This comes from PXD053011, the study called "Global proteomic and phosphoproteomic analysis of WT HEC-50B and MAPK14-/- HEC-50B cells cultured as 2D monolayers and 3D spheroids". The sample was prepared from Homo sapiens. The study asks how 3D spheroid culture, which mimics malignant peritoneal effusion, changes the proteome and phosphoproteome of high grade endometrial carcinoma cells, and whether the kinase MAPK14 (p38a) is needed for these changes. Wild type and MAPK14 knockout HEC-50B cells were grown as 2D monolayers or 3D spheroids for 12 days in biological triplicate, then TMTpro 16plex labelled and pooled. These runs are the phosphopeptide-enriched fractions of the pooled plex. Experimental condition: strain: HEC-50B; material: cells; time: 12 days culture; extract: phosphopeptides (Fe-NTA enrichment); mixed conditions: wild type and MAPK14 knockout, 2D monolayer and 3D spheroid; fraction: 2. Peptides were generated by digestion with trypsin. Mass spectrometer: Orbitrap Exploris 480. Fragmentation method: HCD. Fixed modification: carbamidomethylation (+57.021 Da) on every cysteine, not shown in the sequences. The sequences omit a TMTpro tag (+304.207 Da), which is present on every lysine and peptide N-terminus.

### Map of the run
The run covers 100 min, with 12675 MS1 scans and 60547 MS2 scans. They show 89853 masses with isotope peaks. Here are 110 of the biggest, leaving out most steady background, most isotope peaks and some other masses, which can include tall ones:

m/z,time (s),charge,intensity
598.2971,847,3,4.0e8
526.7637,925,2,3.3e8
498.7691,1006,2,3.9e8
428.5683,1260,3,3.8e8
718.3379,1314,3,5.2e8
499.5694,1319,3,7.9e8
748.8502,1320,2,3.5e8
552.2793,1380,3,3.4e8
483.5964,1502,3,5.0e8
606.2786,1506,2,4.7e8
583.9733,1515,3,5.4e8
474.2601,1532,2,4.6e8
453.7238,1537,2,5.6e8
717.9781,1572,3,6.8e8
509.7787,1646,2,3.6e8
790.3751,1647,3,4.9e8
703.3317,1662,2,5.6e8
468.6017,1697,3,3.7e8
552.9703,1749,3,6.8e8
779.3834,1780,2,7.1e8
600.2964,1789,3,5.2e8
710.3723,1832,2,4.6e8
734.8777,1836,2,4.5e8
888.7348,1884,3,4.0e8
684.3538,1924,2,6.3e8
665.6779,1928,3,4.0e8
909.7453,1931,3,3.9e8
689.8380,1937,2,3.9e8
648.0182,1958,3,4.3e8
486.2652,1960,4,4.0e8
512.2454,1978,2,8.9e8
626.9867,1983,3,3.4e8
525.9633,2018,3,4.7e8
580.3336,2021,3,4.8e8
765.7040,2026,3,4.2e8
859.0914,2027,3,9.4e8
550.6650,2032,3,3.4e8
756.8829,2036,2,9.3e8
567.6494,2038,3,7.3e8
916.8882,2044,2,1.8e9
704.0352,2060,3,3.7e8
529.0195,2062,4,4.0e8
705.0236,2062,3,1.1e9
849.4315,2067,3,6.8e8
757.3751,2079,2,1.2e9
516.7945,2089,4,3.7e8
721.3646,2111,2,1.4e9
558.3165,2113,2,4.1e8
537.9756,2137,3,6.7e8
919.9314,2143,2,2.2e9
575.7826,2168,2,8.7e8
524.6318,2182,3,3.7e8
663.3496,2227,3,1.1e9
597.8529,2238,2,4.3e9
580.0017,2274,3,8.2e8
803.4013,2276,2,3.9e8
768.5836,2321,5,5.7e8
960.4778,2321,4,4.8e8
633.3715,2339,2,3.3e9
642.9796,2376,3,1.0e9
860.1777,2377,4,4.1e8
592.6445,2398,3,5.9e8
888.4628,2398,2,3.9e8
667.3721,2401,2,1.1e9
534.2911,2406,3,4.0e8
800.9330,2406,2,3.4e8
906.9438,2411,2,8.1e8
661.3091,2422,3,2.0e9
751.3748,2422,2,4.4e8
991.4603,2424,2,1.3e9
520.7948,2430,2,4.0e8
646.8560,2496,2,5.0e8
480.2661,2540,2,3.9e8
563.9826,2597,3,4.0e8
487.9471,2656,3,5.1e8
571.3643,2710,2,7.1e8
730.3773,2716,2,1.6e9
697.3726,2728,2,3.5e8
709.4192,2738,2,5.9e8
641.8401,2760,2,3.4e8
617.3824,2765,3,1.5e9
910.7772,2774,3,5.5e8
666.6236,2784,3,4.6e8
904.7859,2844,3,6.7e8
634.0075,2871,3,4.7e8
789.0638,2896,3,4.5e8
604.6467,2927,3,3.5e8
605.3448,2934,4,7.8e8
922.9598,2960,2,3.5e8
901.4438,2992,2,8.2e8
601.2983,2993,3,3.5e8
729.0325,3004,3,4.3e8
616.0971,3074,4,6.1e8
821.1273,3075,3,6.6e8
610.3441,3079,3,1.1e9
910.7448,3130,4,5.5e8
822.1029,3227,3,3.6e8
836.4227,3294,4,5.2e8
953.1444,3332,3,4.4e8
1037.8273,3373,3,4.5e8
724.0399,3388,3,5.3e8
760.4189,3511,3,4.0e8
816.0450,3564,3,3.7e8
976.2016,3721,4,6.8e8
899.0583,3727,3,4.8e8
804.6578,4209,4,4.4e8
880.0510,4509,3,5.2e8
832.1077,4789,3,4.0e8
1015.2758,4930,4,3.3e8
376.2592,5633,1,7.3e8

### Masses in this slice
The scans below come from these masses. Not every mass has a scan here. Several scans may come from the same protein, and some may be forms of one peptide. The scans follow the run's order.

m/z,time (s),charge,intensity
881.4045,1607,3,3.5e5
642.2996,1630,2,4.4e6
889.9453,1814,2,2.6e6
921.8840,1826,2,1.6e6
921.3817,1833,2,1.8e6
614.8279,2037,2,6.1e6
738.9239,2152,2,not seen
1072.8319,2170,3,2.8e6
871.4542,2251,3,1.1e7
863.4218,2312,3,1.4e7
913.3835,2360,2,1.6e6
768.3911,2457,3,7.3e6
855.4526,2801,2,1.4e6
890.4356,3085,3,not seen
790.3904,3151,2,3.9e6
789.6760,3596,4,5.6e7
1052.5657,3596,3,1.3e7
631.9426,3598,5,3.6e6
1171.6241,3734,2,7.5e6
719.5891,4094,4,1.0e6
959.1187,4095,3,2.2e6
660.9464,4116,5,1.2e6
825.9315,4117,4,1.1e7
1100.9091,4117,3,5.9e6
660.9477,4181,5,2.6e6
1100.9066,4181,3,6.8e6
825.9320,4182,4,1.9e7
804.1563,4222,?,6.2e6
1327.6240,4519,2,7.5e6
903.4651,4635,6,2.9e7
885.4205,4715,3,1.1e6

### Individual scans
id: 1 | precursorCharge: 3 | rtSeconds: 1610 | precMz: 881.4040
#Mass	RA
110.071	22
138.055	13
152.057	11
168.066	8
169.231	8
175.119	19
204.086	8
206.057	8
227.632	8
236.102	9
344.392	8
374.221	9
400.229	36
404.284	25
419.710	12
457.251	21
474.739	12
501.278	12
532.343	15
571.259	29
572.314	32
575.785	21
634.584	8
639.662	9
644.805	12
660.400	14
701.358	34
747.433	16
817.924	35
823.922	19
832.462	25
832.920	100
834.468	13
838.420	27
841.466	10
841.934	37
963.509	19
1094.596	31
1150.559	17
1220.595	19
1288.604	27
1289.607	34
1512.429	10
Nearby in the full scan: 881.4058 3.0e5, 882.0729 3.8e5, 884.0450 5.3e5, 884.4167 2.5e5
Assignments: y1 +R = 175.119, y4 +PGA = 400.229, y5 +T = 501.278, y6 +A = 572.314, y7 +E = 701.358, y8 +H = 838.420, y8++ = 419.710, y11 +PSQ = 1150.559, y11++ = 575.785, b1 +V = 404.284, b2 +Q = 532.343, b3 +Q = 660.400, b4 +S = 747.433, b5 +S = 834.468, b6 +E = 963.509, y9-H2O++ = 474.739, imm H = 110.071
Assignment: VQQSSESSTSS(+79.97)PSQHEATPGAR
Est. probability: 0.65
Runners-up: VQQSSESS(+79.97)TSSPSQHEATPGAR, probability 0.10; VQQSSES(+79.97)STSSPSQHEATPGAR, probability 0.10; VQQSSESSTS(+79.97)SPSQHEATPGAR, probability 0.05
Source protein: Zinc finger CCCH domain-containing protein 11A (ZC3H11A, O75152) (or a close relative)

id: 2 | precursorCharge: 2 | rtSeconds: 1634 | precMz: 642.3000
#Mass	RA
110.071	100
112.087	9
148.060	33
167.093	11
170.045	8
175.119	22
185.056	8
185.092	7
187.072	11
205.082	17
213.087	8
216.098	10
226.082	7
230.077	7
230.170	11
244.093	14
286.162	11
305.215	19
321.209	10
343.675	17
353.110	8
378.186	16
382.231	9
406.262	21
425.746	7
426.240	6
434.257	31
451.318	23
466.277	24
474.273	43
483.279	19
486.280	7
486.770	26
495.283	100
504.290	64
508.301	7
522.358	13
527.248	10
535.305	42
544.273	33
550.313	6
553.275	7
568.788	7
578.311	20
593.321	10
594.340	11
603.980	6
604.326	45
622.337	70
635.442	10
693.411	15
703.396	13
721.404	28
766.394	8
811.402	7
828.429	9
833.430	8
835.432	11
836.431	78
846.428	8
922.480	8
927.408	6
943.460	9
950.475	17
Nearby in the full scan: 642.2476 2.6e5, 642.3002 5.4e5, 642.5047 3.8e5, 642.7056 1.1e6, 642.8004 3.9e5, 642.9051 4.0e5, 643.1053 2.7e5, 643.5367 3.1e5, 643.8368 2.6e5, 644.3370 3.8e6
Assignments: y1 +E = 148.060, y2 +G = 205.082, b1 +T = 406.262, b2 +E = 535.305, b3 +S = 622.337, b4 +V = 721.404, b5 +D = 836.431, b6 +N = 950.475, y2-H2O = 187.072, b3-H2O = 604.326, b4-H2O = 703.396, a3 = 594.340, a4 = 693.411, a6 = 922.480, cleaved tag = 305.215
Assignment: TESVDNEGE
Est. probability: 0.99
Source protein: High mobility group nucleosome-binding domain-containing protein 3 (HMGN3, Q15651)

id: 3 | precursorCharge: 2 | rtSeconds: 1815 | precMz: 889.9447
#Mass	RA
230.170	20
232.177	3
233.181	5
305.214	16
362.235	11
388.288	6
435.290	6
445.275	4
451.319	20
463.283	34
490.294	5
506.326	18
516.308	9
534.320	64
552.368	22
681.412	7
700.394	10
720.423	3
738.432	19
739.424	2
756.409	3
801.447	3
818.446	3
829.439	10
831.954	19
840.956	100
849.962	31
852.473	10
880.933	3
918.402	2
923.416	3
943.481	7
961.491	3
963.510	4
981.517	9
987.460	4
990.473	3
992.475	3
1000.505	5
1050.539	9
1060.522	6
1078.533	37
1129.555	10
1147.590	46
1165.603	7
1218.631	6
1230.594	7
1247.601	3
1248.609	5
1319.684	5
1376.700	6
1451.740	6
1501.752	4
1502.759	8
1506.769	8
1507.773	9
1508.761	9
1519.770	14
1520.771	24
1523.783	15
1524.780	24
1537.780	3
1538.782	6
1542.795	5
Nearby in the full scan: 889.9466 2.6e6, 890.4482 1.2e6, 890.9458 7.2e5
Assignments: y1 +K = 451.319, y2 +T = 552.368, y3 +E = 681.412, y4 +G = 738.432, y5 +N = 852.473, y6 +E = 981.517, b1 +G = 362.235, b2 +T = 463.283, b3 +A = 534.320, y4-H2O = 720.423, y6-H2O = 963.510, y7-H3PO4 = 1050.539, y8-H3PO4 = 1147.590, y9-H3PO4 = 1218.631, y10-H3PO4 = 1319.684, b2-H2O = 445.275, b3-H2O = 516.308, b5-H3PO4 = 700.394, b6-H3PO4 = 829.439, b7-H3PO4 = 943.481, b8-H3PO4 = 1000.505, b10-H3PO4 = 1230.594, a2 = 435.290, a3 = 506.326, precursor-H3PO4++ = 840.956, precursor-H2O++ = 880.933, cleaved tag = 305.214
Assignment: GTAPS(+79.97)ENGETK
Est. probability: 0.99
Source protein: High mobility group nucleosome-binding domain-containing protein 3 (HMGN3, Q15651)

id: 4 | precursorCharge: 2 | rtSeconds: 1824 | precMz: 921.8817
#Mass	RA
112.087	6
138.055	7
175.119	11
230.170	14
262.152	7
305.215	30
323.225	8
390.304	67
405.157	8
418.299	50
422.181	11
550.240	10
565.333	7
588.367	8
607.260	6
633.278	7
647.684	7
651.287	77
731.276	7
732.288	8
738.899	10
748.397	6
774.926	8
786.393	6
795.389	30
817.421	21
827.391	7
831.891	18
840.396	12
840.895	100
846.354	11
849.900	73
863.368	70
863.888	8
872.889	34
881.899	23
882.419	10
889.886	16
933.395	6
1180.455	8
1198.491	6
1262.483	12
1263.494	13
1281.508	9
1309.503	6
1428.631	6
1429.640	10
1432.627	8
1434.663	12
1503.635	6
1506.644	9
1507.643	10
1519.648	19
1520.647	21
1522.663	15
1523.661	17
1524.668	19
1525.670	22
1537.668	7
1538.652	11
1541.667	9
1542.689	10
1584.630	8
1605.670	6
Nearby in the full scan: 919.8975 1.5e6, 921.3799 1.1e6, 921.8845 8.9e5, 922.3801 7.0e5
Assignments: y1 +R = 175.119, y2 +S = 262.152, y3 +C = 422.181, y4 +Q = 550.240, y5 +T = 651.287, y7 +PD = 863.368, b1 +I = 418.299, b2 +M(+15.99) = 565.333, y3-NH3 = 405.157, y5-H2O = 633.278, b3-CH4SO = 588.367, b4-CH4SO = 748.397, a1 = 390.304, imm R-NH3 = 112.087, cleaved tag = 305.215
Assignment: IM(+15.99)SCS(+79.97)PDTQCSR picked at isotope +1
Est. probability: 0.75
Runners-up: IM(+15.99)S(+79.97)CSPDTQCSR picked at isotope +1, probability 0.20
Source protein: (E3-independent) E2 ubiquitin-conjugating enzyme (UBE2O, Q9C0C9)

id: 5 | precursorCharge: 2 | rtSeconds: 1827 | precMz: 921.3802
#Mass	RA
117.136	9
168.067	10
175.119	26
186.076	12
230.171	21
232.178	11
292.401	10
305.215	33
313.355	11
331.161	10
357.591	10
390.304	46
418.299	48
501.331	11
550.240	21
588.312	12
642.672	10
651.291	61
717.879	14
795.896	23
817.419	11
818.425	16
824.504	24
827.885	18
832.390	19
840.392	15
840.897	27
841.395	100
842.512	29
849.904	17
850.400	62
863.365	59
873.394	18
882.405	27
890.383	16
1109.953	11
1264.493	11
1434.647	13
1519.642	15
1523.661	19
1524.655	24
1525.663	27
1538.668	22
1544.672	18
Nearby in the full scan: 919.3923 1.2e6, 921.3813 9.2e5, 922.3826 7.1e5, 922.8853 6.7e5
Assignments: y1 +R = 175.119, y4 +QCS = 550.240, y5 +T = 651.291, y7 +PD = 863.365, b1 +I = 418.299, a1 = 390.304, cleaved tag = 305.215
Assignment: IM(+15.99)SCS(+79.97)PDTQCSR
Est. probability: 0.70
Runners-up: IM(+15.99)S(+79.97)CSPDTQCSR, probability 0.15
Source protein: (E3-independent) E2 ubiquitin-conjugating enzyme (UBE2O, Q9C0C9)

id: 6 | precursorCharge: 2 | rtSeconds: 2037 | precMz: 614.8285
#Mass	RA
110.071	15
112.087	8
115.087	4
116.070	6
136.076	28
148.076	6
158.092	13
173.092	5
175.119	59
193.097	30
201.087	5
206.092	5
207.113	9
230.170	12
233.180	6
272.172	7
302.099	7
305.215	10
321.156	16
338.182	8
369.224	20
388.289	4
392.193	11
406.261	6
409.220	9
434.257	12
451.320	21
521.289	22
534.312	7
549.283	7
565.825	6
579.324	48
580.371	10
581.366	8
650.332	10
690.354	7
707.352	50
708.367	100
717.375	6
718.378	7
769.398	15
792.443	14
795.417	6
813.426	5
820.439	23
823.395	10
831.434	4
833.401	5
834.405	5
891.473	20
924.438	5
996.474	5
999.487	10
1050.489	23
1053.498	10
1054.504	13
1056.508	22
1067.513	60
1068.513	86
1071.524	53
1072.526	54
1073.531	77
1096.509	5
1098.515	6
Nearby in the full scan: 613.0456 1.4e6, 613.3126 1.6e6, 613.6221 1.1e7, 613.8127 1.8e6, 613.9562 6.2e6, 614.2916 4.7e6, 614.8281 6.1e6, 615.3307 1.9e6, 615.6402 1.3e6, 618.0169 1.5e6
Assignments: y1 +R = 175.119, y2 +Y = 338.182, y3 +A = 409.220, y5 +GI = 579.324, y6 +E = 708.367, y7 +D = 823.395, b1 +T = 406.261, b2 +D = 521.289, b3 +E = 650.332, b4 +G = 707.352, b5 +I = 820.439, b6 +A = 891.473, y1-NH3 = 158.092, y2-NH3 = 321.156, y3-NH3 = 392.193, y6-H2O = 690.354, a5 = 792.443, int DEG = 302.099, imm R-NH3 = 112.087, imm Y = 136.076, cleaved tag = 305.215
Assignment: TDEGIAYR
Est. probability: 0.99
Source protein: Peroxiredoxin-2 (PRDX2, P32119)

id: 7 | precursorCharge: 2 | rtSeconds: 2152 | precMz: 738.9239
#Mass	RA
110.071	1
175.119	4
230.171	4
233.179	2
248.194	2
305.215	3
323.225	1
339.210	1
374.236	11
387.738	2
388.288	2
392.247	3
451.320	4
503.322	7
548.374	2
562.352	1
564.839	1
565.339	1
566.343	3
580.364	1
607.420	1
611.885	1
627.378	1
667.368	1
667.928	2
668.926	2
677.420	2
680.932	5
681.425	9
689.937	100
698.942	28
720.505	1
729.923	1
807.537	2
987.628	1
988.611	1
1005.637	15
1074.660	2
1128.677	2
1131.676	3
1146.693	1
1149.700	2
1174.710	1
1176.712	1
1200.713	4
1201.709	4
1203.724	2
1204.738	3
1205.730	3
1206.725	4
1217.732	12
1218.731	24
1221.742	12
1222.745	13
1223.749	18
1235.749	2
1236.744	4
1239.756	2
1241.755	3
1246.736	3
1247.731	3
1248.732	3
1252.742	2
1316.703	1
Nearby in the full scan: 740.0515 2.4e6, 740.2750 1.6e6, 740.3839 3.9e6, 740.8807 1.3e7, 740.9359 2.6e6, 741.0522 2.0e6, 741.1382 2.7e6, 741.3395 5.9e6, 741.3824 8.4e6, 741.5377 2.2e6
Assignments: y1 +R = 175.119, y2 +K = 607.420, y3 +L = 720.505, y4 +S = 807.537, y6 +PT = 1005.637, y6++ = 503.322, y6-H2O = 987.628, y6-NH3 = 988.611, precursor-H3PO4++ = 689.937, precursor-H2O++ = 729.923, cleaved tag = 305.215
Assignment: S(+79.97)PTSLKR
Est. probability: 0.99
Source protein: G2 and S phase-expressed protein 1 (GTSE1, Q9NYZ3)

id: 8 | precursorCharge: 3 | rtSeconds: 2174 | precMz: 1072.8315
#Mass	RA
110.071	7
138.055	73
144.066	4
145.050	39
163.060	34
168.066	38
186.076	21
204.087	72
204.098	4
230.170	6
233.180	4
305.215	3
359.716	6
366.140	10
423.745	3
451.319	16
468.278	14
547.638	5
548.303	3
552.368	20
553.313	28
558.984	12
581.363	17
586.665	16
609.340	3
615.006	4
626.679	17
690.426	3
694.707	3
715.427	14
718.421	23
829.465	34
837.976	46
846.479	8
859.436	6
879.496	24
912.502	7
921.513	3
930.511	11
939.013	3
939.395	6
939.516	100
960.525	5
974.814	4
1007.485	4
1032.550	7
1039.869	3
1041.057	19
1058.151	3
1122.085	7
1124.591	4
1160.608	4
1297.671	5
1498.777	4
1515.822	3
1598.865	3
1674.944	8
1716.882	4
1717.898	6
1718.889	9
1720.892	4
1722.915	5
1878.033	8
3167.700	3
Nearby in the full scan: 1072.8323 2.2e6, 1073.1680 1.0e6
Assignments: y1 +K = 451.319, y2 +T = 552.368, y3 +Y = 715.427, y4 +N = 829.465, b1 +Y = 468.278, b2 +I = 581.363, b3 +H = 718.421, b3++ = 359.716, b4 +Q = 846.479, b4++ = 423.745, b5 +N = 960.525, y5-H2O = 939.516, a3 = 690.426, HexNAc fragment oxonium = 138.055, HexNAc fragment oxonium = 144.066, HexNAc-2H2O oxonium = 168.066, HexNAc-H2O oxonium = 186.076, HexNAc oxonium = 204.087, HexHexNAc oxonium = 366.140, Y0+++ = 558.984, Y1+++ = 626.679, Y0++ = 837.976, Y2++ = 1041.057, Y3++ = 1122.085, Y0 = 1674.944, Y1 = 1878.033, imm H = 110.071, cleaved tag = 305.215
Assignment: YIHQN(+1540.53)YTK picked at isotope +1
Est. probability: 0.90
Source protein: Procollagen-lysine,2-oxoglutarate 5-dioxygenase 1 (PLOD1, Q02809)

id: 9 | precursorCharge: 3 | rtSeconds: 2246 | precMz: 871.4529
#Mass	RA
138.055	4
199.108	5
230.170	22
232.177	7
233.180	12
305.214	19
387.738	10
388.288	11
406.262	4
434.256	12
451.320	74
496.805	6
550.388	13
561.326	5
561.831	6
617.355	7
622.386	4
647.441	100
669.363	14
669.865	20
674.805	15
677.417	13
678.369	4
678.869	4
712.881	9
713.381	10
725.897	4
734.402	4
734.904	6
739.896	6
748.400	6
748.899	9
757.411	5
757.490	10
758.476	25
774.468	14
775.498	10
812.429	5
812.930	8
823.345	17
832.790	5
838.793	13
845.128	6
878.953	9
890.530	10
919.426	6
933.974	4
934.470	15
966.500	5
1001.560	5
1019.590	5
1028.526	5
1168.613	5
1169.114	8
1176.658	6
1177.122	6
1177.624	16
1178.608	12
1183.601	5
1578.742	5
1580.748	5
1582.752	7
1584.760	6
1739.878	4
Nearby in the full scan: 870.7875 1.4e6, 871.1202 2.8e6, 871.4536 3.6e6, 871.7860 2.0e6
Assignments: y1 +K = 451.320, y2 +V = 550.388, y3 +P = 647.441, y4 +Q = 775.498, y5 +D = 890.530, y8 +SAQ = 1176.658, b1 +E = 434.256, y4-H2O = 757.490, y4-NH3 = 758.476, y6-NH3 = 1001.560, b4-H3PO4++ = 496.805, b5-H3PO4++ = 561.326, b7-H3PO4++ = 669.363, b8-H3PO4++ = 712.881, b9-H3PO4++ = 748.400, b10-H3PO4++ = 812.429, b12-H3PO4++ = 933.974, a1 = 406.262, cleaved tag = 305.214, b5-H3PO4++ isotope = 561.831, b7-H3PO4++ isotope = 669.865, b8-H3PO4++ isotope = 713.381, b9-H3PO4++ isotope = 748.899, b10-H3PO4++ isotope = 812.930, b12-H3PO4++ isotope = 934.470
Assignment: EKGS(+79.97)ETDSAQDQPVK picked at isotope +1
Est. probability: 0.99
Source protein: Glycylpeptide N-tetradecanoyltransferase 1 (NMT1, P30419)

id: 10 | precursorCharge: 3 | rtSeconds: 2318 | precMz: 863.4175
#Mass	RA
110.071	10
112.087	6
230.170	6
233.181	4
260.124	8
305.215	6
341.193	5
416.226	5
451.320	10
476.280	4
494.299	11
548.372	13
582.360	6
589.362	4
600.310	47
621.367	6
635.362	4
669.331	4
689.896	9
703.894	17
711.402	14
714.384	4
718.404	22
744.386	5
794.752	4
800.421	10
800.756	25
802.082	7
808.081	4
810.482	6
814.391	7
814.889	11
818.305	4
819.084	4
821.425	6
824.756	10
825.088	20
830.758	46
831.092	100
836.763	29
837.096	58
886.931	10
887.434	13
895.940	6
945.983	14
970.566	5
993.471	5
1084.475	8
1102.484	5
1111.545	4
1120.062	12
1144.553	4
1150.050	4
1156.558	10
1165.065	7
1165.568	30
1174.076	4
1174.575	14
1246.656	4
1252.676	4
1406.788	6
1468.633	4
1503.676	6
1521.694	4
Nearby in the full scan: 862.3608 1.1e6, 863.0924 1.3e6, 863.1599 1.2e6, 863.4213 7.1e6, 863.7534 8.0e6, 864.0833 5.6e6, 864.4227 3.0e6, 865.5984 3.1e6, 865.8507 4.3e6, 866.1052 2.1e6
Assignments: y3 +PGS = 260.124, y4 +R = 416.226, y6 +PS = 600.310, b2 +GN = 476.280, b3 +L = 589.362, b4 +E = 718.404, b6++ +LR = 494.299, b10++ = 635.362, b11 +H = 1406.788, b11++ = 703.894, b19++ = 1165.065, y7-H3PO4 = 669.331, y11-H3PO4 = 1084.475, y16-H3PO4 = 1503.676, y18-H3PO4++ = 886.931, b6-NH3 = 970.566, b16-H3PO4++ = 945.983, b19-NH3++ = 1156.558, precursor-H3PO4+++ = 830.758, int PSR = 341.193, imm H = 110.071, imm R-NH3 = 112.087, cleaved tag = 305.215, precursor-H3PO4+++ isotope = 831.092, y18-H3PO4++ isotope = 887.434
Assignment: GNLELRPGGAHPGTCS(+79.97)PSRPGS
Est. probability: 0.90
Source protein: CDK5 regulatory subunit-associated protein 2 (CDK5RAP2, Q96SN8)

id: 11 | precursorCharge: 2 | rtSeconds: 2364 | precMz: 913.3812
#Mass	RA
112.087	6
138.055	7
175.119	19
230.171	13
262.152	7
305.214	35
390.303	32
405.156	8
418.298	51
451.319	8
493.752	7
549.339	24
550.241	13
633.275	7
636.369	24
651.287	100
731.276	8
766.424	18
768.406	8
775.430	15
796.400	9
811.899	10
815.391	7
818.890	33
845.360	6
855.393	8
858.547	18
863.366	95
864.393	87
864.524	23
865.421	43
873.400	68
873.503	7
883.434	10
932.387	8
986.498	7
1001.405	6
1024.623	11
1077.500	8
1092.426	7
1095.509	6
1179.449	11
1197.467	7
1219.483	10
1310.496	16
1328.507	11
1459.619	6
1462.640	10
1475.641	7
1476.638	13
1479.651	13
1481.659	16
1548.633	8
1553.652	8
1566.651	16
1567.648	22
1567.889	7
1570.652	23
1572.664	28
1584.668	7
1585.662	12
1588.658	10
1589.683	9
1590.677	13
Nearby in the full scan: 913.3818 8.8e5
Assignments: y1 +R = 175.119, y2 +S = 262.152, y4 +QC = 550.241, y5 +T = 651.287, y7 +PD = 863.366, b1 +I = 418.298, b2 +M = 549.339, b3 +S = 636.369, b4 +C = 796.400, y3-NH3 = 405.156, y5-H2O = 633.275, y7-H2O = 845.360, y8-H3PO4 = 932.387, y9-H3PO4 = 1092.426, y10-H3PO4 = 1179.449, y11-H3PO4 = 1310.496, b5-H3PO4 = 865.421, b7-H3PO4 = 1077.500, a1 = 390.303, a4 = 768.406, precursor-H3PO4++ = 864.393, imm R-NH3 = 112.087, cleaved tag = 305.214
Assignment: IMSCS(+79.97)PDTQCSR
Est. probability: 0.98
Source protein: (E3-independent) E2 ubiquitin-conjugating enzyme (UBE2O, Q9C0C9)

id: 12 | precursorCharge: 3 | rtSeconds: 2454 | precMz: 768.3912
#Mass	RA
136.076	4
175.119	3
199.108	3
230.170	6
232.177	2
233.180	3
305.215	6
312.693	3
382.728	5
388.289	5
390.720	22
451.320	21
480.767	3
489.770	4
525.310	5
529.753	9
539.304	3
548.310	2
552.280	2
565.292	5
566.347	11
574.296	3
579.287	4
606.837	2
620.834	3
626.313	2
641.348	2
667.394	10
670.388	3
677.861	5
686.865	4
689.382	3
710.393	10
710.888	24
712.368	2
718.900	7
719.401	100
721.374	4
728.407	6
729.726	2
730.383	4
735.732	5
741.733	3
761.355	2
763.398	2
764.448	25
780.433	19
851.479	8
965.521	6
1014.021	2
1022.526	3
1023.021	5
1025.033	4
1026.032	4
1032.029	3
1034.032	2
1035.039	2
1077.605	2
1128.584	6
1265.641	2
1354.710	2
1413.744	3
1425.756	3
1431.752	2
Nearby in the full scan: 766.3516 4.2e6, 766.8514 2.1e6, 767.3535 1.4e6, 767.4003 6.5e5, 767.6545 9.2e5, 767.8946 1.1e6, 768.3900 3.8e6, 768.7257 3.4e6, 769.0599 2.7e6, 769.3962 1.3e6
Assignments: y1 +K = 451.320, y2 +D = 566.347, y3 +T = 667.394, y4 +P = 764.448, y4++ = 382.728, y5 +S = 851.479, y6 +N = 965.521, y7 +Y = 1128.584, y10 +PTV = 1425.756, b2++ +YR = 312.693, b4-H3PO4 = 780.433, b4-H3PO4++ = 390.720, b6-H3PO4++ = 489.770, b6-H2O++ = 529.753, b7-H3PO4 = 1077.605, b7-H3PO4++ = 539.304, b7-H2O++ = 579.287, b8-H3PO4++ = 620.834, b9-H3PO4 = 1354.710, b9-H3PO4++ = 677.861, b10-H3PO4++ = 721.374, b10-H2O++ = 761.355, precursor-H3PO4+++ = 735.732, int PT = 199.108, imm Y = 136.076, cleaved tag = 305.215
Assignment: YRSS(+79.97)PTVYNSPTDK
Est. probability: 0.90
Runners-up: YRS(+79.97)SPTVYNSPTDK, probability 0.10
Source protein: Transmembrane protein 209 (TMEM209, Q96SK2)

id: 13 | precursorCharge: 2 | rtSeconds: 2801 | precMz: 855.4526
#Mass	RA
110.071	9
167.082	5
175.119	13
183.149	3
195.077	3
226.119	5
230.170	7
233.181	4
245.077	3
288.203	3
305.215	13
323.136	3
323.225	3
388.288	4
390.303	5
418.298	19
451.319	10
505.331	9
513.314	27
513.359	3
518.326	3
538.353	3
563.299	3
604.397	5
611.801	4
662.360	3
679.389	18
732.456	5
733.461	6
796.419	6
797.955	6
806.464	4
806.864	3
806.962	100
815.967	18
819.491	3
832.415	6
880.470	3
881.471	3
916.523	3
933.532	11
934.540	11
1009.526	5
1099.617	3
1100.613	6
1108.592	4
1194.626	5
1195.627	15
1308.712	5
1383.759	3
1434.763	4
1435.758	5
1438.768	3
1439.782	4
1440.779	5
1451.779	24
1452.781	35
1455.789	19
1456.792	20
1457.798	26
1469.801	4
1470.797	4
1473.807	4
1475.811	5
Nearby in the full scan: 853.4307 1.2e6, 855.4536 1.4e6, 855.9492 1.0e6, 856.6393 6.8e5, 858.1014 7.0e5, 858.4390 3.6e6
Assignments: y1 +R = 175.119, y2 +L = 288.203, y4 +PQ = 513.314, b1 +L = 418.298, b2 +S = 505.331, b3 +V = 604.397, b4 +Q = 732.456, b5 +S = 819.491, b6 +N = 933.532, y6-H3PO4 = 679.389, y8-H3PO4 = 880.470, y11-H3PO4 = 1194.626, b8-H3PO4 = 1099.617, a1 = 390.303, precursor-H3PO4++ = 806.464, cleaved tag = 305.215, b6 isotope = 934.540
Assignment: LSVQSNPS(+79.97)PQLR
Est. probability: 0.99
Source protein: Zinc finger CCCH domain-containing protein 11A (ZC3H11A, O75152) (or a close relative)

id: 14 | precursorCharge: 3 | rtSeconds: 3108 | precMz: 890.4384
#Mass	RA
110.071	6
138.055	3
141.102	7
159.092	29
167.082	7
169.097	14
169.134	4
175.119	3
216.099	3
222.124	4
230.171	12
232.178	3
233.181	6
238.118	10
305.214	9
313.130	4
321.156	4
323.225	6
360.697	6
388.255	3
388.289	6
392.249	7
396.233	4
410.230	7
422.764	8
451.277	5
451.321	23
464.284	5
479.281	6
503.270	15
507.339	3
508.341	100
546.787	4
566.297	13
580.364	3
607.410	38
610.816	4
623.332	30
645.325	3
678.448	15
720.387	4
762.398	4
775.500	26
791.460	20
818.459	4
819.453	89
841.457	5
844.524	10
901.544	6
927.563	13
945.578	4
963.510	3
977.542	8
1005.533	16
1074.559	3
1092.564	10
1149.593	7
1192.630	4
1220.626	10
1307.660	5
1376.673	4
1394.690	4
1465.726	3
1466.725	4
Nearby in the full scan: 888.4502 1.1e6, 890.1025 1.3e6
Assignments: y1 +K = 451.321, y2 +G = 508.341, y3 +V = 607.410, y4 +A = 678.448, y5 +P = 775.500, y5++ = 388.255, b1 +S = 392.249, b2 +S = 479.281, b4 +SG = 623.332, b5 +P = 720.387, b6 +V = 819.453, b7 +W = 1005.533, b8 +S = 1092.564, b9 +G = 1149.593, b10 +A = 1220.626, b11 +S = 1307.660, b12 +S = 1394.690, b13 +A = 1465.726, y6-H3PO4 = 844.524, y6-H3PO4++ = 422.764, y7-H3PO4 = 945.578, b8-H2O = 1074.559, b12-H2O = 1376.673, a6 = 791.460, a7 = 977.542, a10 = 1192.630, int PA-CO = 141.102, int PA = 169.097, int SGA = 216.099, imm W = 159.092, cleaved tag = 305.214, b13 isotope = 1466.725
Assignment: SSSGPVWSGASSACTS(+79.97)PAVGK picked at isotope +1
Est. probability: 0.98
Source protein: G2 and S phase-expressed protein 1 (GTSE1, Q9NYZ3)

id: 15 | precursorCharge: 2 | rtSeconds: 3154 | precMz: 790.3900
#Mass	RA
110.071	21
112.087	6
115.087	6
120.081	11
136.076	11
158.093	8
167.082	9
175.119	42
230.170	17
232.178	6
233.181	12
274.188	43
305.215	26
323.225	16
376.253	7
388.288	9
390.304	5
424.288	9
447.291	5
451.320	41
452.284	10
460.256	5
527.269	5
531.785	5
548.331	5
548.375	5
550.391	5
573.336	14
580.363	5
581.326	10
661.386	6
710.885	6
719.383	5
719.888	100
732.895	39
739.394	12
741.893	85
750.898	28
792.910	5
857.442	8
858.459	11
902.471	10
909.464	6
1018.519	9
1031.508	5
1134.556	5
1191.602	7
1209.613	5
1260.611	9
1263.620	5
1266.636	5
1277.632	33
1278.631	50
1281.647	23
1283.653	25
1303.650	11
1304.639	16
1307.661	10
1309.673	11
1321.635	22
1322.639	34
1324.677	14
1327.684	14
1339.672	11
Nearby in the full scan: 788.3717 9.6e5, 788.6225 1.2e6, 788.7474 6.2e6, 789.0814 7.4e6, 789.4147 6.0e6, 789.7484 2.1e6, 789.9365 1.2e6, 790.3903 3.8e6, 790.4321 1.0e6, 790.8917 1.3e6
Assignments: y1 +R = 175.119, y2 +V = 274.188, y4 +GE = 460.256, y5 +L = 573.336, b1 +F = 452.284, b2 +E = 581.326, b4 +GT = 739.394, y1-NH3 = 158.093, b6-H3PO4 = 909.464, a1 = 424.288, imm R-NH3 = 112.087, imm F = 120.081, cleaved tag = 305.215
Assignment: FEGTTS(+79.97)LGEVR
Est. probability: 0.70
Runners-up: FEGTT(+79.97)SLGEVR, probability 0.25
Source protein: Vacuolar protein sorting-associated protein 26B (VPS26B, Q4G0F5)

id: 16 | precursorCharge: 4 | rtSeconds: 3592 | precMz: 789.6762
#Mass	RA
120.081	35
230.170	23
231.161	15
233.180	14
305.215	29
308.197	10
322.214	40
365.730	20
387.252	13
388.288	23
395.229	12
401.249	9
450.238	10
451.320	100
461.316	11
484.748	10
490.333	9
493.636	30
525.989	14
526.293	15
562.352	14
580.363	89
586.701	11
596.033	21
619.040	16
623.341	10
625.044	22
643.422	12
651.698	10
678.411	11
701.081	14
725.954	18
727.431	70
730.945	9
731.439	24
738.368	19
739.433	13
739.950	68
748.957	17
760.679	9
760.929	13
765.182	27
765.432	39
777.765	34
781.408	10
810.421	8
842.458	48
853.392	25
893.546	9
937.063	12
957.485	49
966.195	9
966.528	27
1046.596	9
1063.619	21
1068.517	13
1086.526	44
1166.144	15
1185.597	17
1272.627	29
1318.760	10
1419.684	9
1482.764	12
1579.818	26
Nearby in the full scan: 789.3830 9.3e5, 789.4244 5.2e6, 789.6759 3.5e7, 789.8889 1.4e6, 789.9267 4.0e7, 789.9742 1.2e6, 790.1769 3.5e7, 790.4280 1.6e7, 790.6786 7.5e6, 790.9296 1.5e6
Assignments: y1 +K = 451.320, y2 +E = 580.363, y3 +F = 727.431, y4 +D = 842.458, y5 +D = 957.485, y6 +E = 1086.526, y7 +V = 1185.597, y8 +S = 1272.627, y10 +PL = 1482.764, y11 +P = 1579.818, b1 +R = 461.316, b1++ = 231.161, b5++ = 450.238, b9+++ = 526.293, b17+++ = 810.421, y2-H2O = 562.352, y6-H2O = 1068.517, y11-H2O++ = 781.408, b3-H3PO4 = 643.422, b3-H3PO4++ = 322.214, b4-H3PO4++ = 365.730, b5-H3PO4++ = 401.249, b6-H2O++ = 484.748, b8-H3PO4 = 1046.596, b9-H3PO4++ = 739.950, b12-H3PO4++ = 893.546, b13-H3PO4++ = 937.063, b17-H3PO4++ = 1166.144, precursor-H3PO4++++ = 765.182, int PPL = 308.197, int PPLS = 395.229, int GK = 490.333, int PPLSVE = 623.341, int STGK = 678.411, imm F = 120.081, cleaved tag = 305.215, precursor-H3PO4++++ isotope = 765.432
Assignment: RLS(+79.97)SASTGKPPLSVEDDFEK
Est. probability: 0.98
Source protein: Zinc finger CCCH domain-containing protein 11A (ZC3H11A, O75152) (or a close relative)

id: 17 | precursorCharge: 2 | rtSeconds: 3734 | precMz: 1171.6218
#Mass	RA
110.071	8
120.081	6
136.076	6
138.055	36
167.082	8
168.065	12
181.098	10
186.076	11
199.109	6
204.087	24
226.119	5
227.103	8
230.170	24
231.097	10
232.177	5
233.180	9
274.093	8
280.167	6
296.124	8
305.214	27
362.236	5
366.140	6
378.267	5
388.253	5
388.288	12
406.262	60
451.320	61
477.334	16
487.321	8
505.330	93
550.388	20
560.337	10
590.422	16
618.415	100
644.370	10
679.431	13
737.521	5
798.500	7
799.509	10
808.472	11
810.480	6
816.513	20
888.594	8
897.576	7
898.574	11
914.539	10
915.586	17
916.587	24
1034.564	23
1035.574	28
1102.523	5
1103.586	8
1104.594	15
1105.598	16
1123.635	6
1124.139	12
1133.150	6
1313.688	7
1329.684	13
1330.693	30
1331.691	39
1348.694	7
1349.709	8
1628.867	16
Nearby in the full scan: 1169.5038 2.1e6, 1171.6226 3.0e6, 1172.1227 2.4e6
Assignments: y1 +K = 451.320, y2 +V = 550.388, y3 +E = 679.431, y4 +E = 808.472, y6 +PE = 1034.564, b1 +T = 406.262, b2 +V = 505.330, b3 +L = 618.415, b5 +PT = 816.513, b6 +V = 915.586, y7-H3PO4 = 1103.586, y9-H3PO4 = 1329.684, b2-H2O = 487.321, b5-H2O = 798.500, b6-H2O = 897.576, a1 = 378.267, a2 = 477.334, a3 = 590.422, int PT-H2O = 181.098, int PT = 199.109, int PE = 227.103, cleaved tag = 305.214, y6 isotope = 1035.574
Assignment: TVLPTVPES(+79.97)PEEEVK
Est. probability: 0.99
Source protein: Zinc finger CCCH domain-containing protein 11A (ZC3H11A, O75152)

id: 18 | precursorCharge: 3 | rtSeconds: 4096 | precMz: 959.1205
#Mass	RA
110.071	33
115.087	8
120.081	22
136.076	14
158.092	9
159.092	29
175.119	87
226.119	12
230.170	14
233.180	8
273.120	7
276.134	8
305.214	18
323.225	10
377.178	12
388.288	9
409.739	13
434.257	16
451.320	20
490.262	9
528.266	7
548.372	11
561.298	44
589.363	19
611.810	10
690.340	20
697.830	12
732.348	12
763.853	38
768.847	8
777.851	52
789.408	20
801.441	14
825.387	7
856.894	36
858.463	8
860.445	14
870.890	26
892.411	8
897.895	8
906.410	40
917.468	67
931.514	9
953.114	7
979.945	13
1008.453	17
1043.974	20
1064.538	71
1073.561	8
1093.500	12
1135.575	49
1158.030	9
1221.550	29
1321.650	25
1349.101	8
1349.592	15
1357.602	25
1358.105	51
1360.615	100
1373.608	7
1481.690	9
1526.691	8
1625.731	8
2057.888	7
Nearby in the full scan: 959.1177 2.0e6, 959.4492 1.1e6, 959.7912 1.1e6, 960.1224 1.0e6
Assignments: y1 +R = 175.119, y3 +SD = 377.178, y4 +I = 490.262, y5 +A = 561.298, y6 +E = 690.340, y7 +V = 789.408, y8 +A = 860.445, y9 +G = 917.468, y10 +F = 1064.538, y11 +A = 1135.575, y12 +W = 1321.650, y13 +C = 1481.690, y15 +GS = 1625.731, y19 = 2057.888, y22++ +IRD = 1221.550, b1 +E = 434.257, b4++ +IRD = 409.739, b10++ = 697.830, b11++ +C = 777.851, b12++ +W = 870.890, b13++ +A = 906.410, b14++ +F = 979.945, b15++ +G = 1008.453, b16++ +A = 1043.974, b17++ +V = 1093.500, b18++ +E = 1158.030, y1-NH3 = 158.092, y2-NH3 = 273.120, b4-NH3 = 801.441, b7-NH3 = 1073.561, b11-H2O++ = 768.847, b13-NH3++ = 897.895, precursor-H2O+++ = 953.114, int AFG = 276.134, imm F = 120.081, imm W = 159.092, cleaved tag = 305.214
Assignment: EIRDQGSCGSCWAFGAVEAISDR
Est. probability: 0.99
Source protein: Cathepsin B (CTSB, P07858)

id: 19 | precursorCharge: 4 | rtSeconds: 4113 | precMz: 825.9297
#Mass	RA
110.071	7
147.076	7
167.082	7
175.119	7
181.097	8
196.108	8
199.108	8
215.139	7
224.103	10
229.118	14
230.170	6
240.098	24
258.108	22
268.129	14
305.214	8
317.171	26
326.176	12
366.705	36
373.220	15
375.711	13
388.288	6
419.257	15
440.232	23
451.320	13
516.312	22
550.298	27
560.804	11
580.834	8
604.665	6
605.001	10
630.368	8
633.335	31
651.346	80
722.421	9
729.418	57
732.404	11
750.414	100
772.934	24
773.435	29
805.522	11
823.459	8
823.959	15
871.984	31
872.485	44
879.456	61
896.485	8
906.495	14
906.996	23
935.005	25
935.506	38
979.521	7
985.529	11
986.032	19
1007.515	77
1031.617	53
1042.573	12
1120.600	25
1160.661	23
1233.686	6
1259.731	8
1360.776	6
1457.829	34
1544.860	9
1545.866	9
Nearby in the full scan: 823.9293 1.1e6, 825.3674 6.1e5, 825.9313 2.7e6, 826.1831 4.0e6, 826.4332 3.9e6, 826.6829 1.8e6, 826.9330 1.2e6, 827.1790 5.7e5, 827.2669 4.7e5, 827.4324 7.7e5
Assignments: y1 +R = 175.119, y3 +PT = 373.220, y4 +K = 805.522, y6 +PE = 1031.617, y6++ = 516.312, y7 +E = 1160.661, y7++ = 580.834, y8 +V = 1259.731, y8++ = 630.368, y9 +T = 1360.776, y10 +P = 1457.829, y10++ = 729.418, y11 +S = 1544.860, y11++ = 772.934, y12++ +T = 823.459, y13++ +P = 871.984, b1 +N = 419.257, b2 +M = 550.298, b3 +T = 651.346, b4 +V = 750.414, b5 +E = 879.456, b6 +Q = 1007.515, b7 +L = 1120.600, b8 +L = 1233.686, y14-H3PO4++ = 906.495, y15-H3PO4++ = 935.005, y16-H3PO4++ = 985.529, b3-H2O = 633.335, b4-H2O = 732.404, a4 = 722.421, a6 = 979.521, int PT-H2O = 181.097, int PT = 199.108, int LT = 215.139, int VE = 229.118, int EQ-H2O = 240.098, int EQ = 258.108, cleaved tag = 305.214, y11++ isotope = 773.435, y12++ isotope = 823.959, y13++ isotope = 872.485, y14-H3PO4++ isotope = 906.996, y15-H3PO4++ isotope = 935.506, y16-H3PO4++ isotope = 986.032, y11 isotope = 1545.866
Assignment: NMTVEQLLTGS(+79.97)PTSPTVEPEKPTR
Est. probability: 0.99
Source protein: (E3-independent) E2 ubiquitin-conjugating enzyme (UBE2O, Q9C0C9)

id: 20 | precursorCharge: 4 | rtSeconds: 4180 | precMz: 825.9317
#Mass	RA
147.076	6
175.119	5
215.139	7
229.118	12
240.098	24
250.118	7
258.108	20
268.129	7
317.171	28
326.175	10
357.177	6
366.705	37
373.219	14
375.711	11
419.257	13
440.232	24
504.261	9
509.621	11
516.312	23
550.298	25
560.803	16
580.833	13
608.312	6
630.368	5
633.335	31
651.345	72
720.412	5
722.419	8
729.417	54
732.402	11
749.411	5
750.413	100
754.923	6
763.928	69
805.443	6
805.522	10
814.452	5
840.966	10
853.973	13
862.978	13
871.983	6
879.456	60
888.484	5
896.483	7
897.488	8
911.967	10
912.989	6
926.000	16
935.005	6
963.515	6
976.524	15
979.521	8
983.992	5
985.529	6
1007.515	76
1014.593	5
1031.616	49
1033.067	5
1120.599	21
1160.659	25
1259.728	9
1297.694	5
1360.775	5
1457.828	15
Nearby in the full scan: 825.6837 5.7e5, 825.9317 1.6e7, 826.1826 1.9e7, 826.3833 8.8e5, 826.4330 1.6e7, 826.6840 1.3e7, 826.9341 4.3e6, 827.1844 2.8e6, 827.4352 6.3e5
Same precursor as scan 19. A modification may sit on another residue here, which would move the fragments between the two sites. Shared peaks include that scan's y6++, y7, y7++, y8, y8++, y9, y10 and y10++.
Assignments: y1 +R = 175.119, y3 +PT = 373.219, y4 +K = 805.522, y6 +PE = 1031.616, y6++ = 516.312, y7 +E = 1160.659, y7++ = 580.833, y8 +V = 1259.728, y8++ = 630.368, y9 +T = 1360.775, y10 +P = 1457.828, y10++ = 729.417, y13++ +PTS(+79.97) = 911.967, y13+++ = 608.312, y15++ +GS = 983.992, b1 +N = 419.257, b2 +M = 550.298, b3 +T = 651.345, b4 +V = 750.413, b5 +E = 879.456, b6 +Q = 1007.515, b7 +L = 1120.599, y6-NH3 = 1014.593, y10-H2O++ = 720.412, y11-H3PO4++ = 763.928, y12-H3PO4++ = 814.452, y13-H3PO4++ = 862.978, y15-H3PO4++ = 935.005, y16-H3PO4++ = 985.529, b3-H2O = 633.335, b4-H2O = 732.402, a4 = 722.419, a6 = 979.521, int LT = 215.139, int VE = 229.118, int EQ-H2O = 240.098, int EQ = 258.108, int VEQ = 357.177
Assignment: NMTVEQLLTGSPTS(+79.97)PTVEPEKPTR
Est. probability: 0.98
Source protein: (E3-independent) E2 ubiquitin-conjugating enzyme (UBE2O, Q9C0C9)

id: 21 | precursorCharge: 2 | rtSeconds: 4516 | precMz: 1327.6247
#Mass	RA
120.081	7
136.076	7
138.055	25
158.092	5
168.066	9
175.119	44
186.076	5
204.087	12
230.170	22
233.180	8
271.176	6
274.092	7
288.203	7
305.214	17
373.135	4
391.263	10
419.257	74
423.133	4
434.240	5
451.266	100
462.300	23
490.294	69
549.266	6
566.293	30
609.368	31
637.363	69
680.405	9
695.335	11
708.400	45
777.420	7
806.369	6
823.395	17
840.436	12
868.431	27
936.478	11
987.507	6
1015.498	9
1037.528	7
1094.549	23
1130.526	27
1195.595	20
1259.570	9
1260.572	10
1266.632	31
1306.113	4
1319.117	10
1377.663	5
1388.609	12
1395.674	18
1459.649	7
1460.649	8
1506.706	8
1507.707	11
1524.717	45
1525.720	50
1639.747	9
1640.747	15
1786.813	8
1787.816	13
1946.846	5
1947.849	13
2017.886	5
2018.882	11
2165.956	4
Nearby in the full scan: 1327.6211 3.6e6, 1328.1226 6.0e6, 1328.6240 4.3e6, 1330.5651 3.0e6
Assignments: y1 +R = 175.119, y2 +L = 288.203, y3 +Y = 451.266, y4 +D = 566.293, y5 +E = 695.335, y6 +Q = 823.395, y7 +I = 936.478, y8 +T = 1037.528, y9 +G = 1094.549, y10 +T = 1195.595, y11 +A = 1266.632, y12 +E = 1395.674, y13 +E = 1524.717, y14 +D = 1639.747, y15 +F = 1786.813, y16 +C = 1946.846, y17 +A = 2017.886, b1 +N = 419.257, b2 +A = 490.294, b3 +F = 637.363, b4 +A = 708.400, b5 +C = 868.431, b6 +F = 1015.498, b7 +D = 1130.526, b8 +E = 1259.570, b9 +E = 1388.609, b10 +A = 1459.649, y1-NH3 = 158.092, y2-NH3 = 271.176, y3-NH3 = 434.240, y4-NH3 = 549.266, y6-NH3 = 806.369, y12-H2O = 1377.663, y13-H2O = 1506.706, a1 = 391.263, a2 = 462.300, a3 = 609.368, a4 = 680.405, a5 = 840.436, a6 = 987.507, precursor-NH3++ = 1319.117, int QED = 373.135, int CFD = 423.133, imm F = 120.081, imm Y = 136.076, cleaved tag = 305.214, b8 isotope = 1260.572, b10 isotope = 1460.649, y13-H2O isotope = 1507.707, y13 isotope = 1525.720, y14 isotope = 1640.747, y15 isotope = 1787.816
Assignment: NAFACFDEEATGTIQEDYLR
Est. probability: 0.99
Source protein: Myosin regulatory light chain 12A (MYL12A, P19105) (or a close relative)

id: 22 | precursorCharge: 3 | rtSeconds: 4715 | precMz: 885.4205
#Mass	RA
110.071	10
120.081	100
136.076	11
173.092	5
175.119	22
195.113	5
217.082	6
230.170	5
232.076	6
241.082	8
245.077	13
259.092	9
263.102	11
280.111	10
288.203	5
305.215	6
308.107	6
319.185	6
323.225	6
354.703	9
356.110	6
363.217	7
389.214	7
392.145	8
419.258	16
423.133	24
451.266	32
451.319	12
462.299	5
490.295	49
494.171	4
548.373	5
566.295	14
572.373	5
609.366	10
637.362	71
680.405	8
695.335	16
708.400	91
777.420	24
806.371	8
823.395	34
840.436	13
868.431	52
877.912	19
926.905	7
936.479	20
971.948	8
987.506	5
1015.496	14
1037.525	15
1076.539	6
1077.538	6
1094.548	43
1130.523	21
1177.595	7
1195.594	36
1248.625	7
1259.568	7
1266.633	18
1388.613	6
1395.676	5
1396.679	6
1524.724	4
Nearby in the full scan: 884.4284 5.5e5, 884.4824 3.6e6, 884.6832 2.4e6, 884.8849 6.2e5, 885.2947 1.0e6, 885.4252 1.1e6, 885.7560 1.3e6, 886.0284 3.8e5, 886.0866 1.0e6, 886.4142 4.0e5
The same neutral mass as scan 21, in a different charge state, but 3 min later. Shared peaks include scan 21's y6, y7, y8, y9, y10, y11, y12 and y13.
Assignments: y1 +R = 175.119, y2 +L = 288.203, y3 +Y = 451.266, y4 +D = 566.295, y5 +E = 695.335, y6 +Q = 823.395, y7 +I = 936.479, y8 +T = 1037.525, y9 +G = 1094.548, y10 +T = 1195.594, y11 +A = 1266.633, y12 +E = 1395.676, y13 +E = 1524.724, b1 +N = 419.258, b2 +A = 490.295, b3 +F = 637.362, b4 +A = 708.400, b5 +C = 868.431, b6 +F = 1015.496, b7 +D = 1130.523, b8 +E = 1259.568, b9 +E = 1388.613, y6-NH3 = 806.371, y9-H2O = 1076.539, y10-H2O = 1177.595, y11-H2O = 1248.625, a2 = 462.299, a3 = 609.366, a4 = 680.405, a5 = 840.436, a6 = 987.506, int AT = 173.092, int DE-CO = 217.082, int AC = 232.076, int EE-H2O = 241.082, int DE = 245.077, int EE = 259.092, int FD = 263.102, int CF-CO = 280.111, int CF = 308.107, int FDE = 392.145, int CFD = 423.133, int ACFD = 494.171, imm F = 120.081, imm Y = 136.076, cleaved tag = 305.215, y9-H2O isotope = 1077.538, y12 isotope = 1396.679
Assignment: NAFACFDEEATGTIQEDYLR
Est. probability: 0.99
Source protein: Myosin regulatory light chain 12A (MYL12A, P19105) (or a close relative)

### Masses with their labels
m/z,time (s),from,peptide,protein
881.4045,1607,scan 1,VQQSSESSTSS(+79.97)PSQHEATPGAR (site uncertain),ZC3H11A (or a close relative)
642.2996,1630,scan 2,TESVDNEGE,HMGN3
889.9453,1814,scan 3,GTAPS(+79.97)ENGETK,HMGN3
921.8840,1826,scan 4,IM(+15.99)SCS(+79.97)PDTQCSR picked at isotope +1 (site uncertain),UBE2O
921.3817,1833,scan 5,IM(+15.99)SCS(+79.97)PDTQCSR (site uncertain),UBE2O
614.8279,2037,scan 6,TDEGIAYR,PRDX2
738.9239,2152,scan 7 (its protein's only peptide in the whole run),S(+79.97)PTSLKR,GTSE1 (rests on one peptide)
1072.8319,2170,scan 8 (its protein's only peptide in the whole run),YIHQN(+1540.53)YTK picked at isotope +1,PLOD1 (rests on one peptide)
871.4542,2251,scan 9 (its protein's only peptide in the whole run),EKGS(+79.97)ETDSAQDQPVK picked at isotope +1,NMT1 (rests on one peptide)
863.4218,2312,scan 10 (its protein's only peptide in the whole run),GNLELRPGGAHPGTCS(+79.97)PSRPGS,CDK5RAP2 (rests on one peptide)
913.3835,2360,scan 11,IMSCS(+79.97)PDTQCSR,UBE2O
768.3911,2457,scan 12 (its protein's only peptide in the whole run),YRSS(+79.97)PTVYNSPTDK (site uncertain),TMEM209 (rests on one peptide)
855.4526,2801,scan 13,LSVQSNPS(+79.97)PQLR,ZC3H11A (or a close relative)
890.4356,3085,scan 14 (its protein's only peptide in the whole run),SSSGPVWSGASSACTS(+79.97)PAVGK picked at isotope +1,GTSE1 (rests on one peptide)
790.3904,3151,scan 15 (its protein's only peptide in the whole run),FEGTTS(+79.97)LGEVR (site uncertain),VPS26B (rests on one peptide)
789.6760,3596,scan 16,RLS(+79.97)SASTGKPPLSVEDDFEK,ZC3H11A (or a close relative)
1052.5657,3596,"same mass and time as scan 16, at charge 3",RLS(+79.97)SASTGKPPLSVEDDFEK,ZC3H11A (or a close relative)
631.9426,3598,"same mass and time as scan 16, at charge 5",RLS(+79.97)SASTGKPPLSVEDDFEK,ZC3H11A (or a close relative)
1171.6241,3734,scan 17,TVLPTVPES(+79.97)PEEEVK,ZC3H11A
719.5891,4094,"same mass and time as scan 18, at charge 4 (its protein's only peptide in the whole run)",EIRDQGSCGSCWAFGAVEAISDR,CTSB (rests on one peptide)
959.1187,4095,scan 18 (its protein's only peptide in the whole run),EIRDQGSCGSCWAFGAVEAISDR,CTSB (rests on one peptide)
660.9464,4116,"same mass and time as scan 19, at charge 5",NMTVEQLLTGS(+79.97)PTSPTVEPEKPTR,UBE2O
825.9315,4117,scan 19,NMTVEQLLTGS(+79.97)PTSPTVEPEKPTR,UBE2O
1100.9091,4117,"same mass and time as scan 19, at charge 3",NMTVEQLLTGS(+79.97)PTSPTVEPEKPTR,UBE2O
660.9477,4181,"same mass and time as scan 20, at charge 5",NMTVEQLLTGSPTS(+79.97)PTVEPEKPTR,UBE2O
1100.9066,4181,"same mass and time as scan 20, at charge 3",NMTVEQLLTGSPTS(+79.97)PTVEPEKPTR,UBE2O
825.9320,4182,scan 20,NMTVEQLLTGSPTS(+79.97)PTVEPEKPTR,UBE2O
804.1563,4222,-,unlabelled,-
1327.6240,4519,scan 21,NAFACFDEEATGTIQEDYLR,MYL12A (or a close relative)
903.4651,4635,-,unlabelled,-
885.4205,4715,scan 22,NAFACFDEEATGTIQEDYLR,MYL12A (or a close relative)

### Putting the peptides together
- Scans 1, 13, 16 and 17: 4 peptides of Zinc finger CCCH domain-containing protein 11A (ZC3H11A, O75152). These scans cover residues 100-114, 125-136, 485-506 and 756-775 of its 810 residues. 3 of the peptides could also come from a close relative.
- Scans 2 and 3: 2 peptides of High mobility group nucleosome-binding domain-containing protein 3 (HMGN3, Q15651). These scans cover residues 74-84 and 91-99 of its 99 residues.
- Scans 4, 5, 11, 19 and 20: 2 peptides of (E3-independent) E2 ubiquitin-conjugating enzyme (UBE2O, Q9C0C9). These scans cover residues 397-408 and 826-849 of its 1292 residues.
- Scans 7 and 14: 2 peptides of G2 and S phase-expressed protein 1 (GTSE1, Q9NYZ3). These scans cover residues 157-163 and 330-350 of its 739 residues.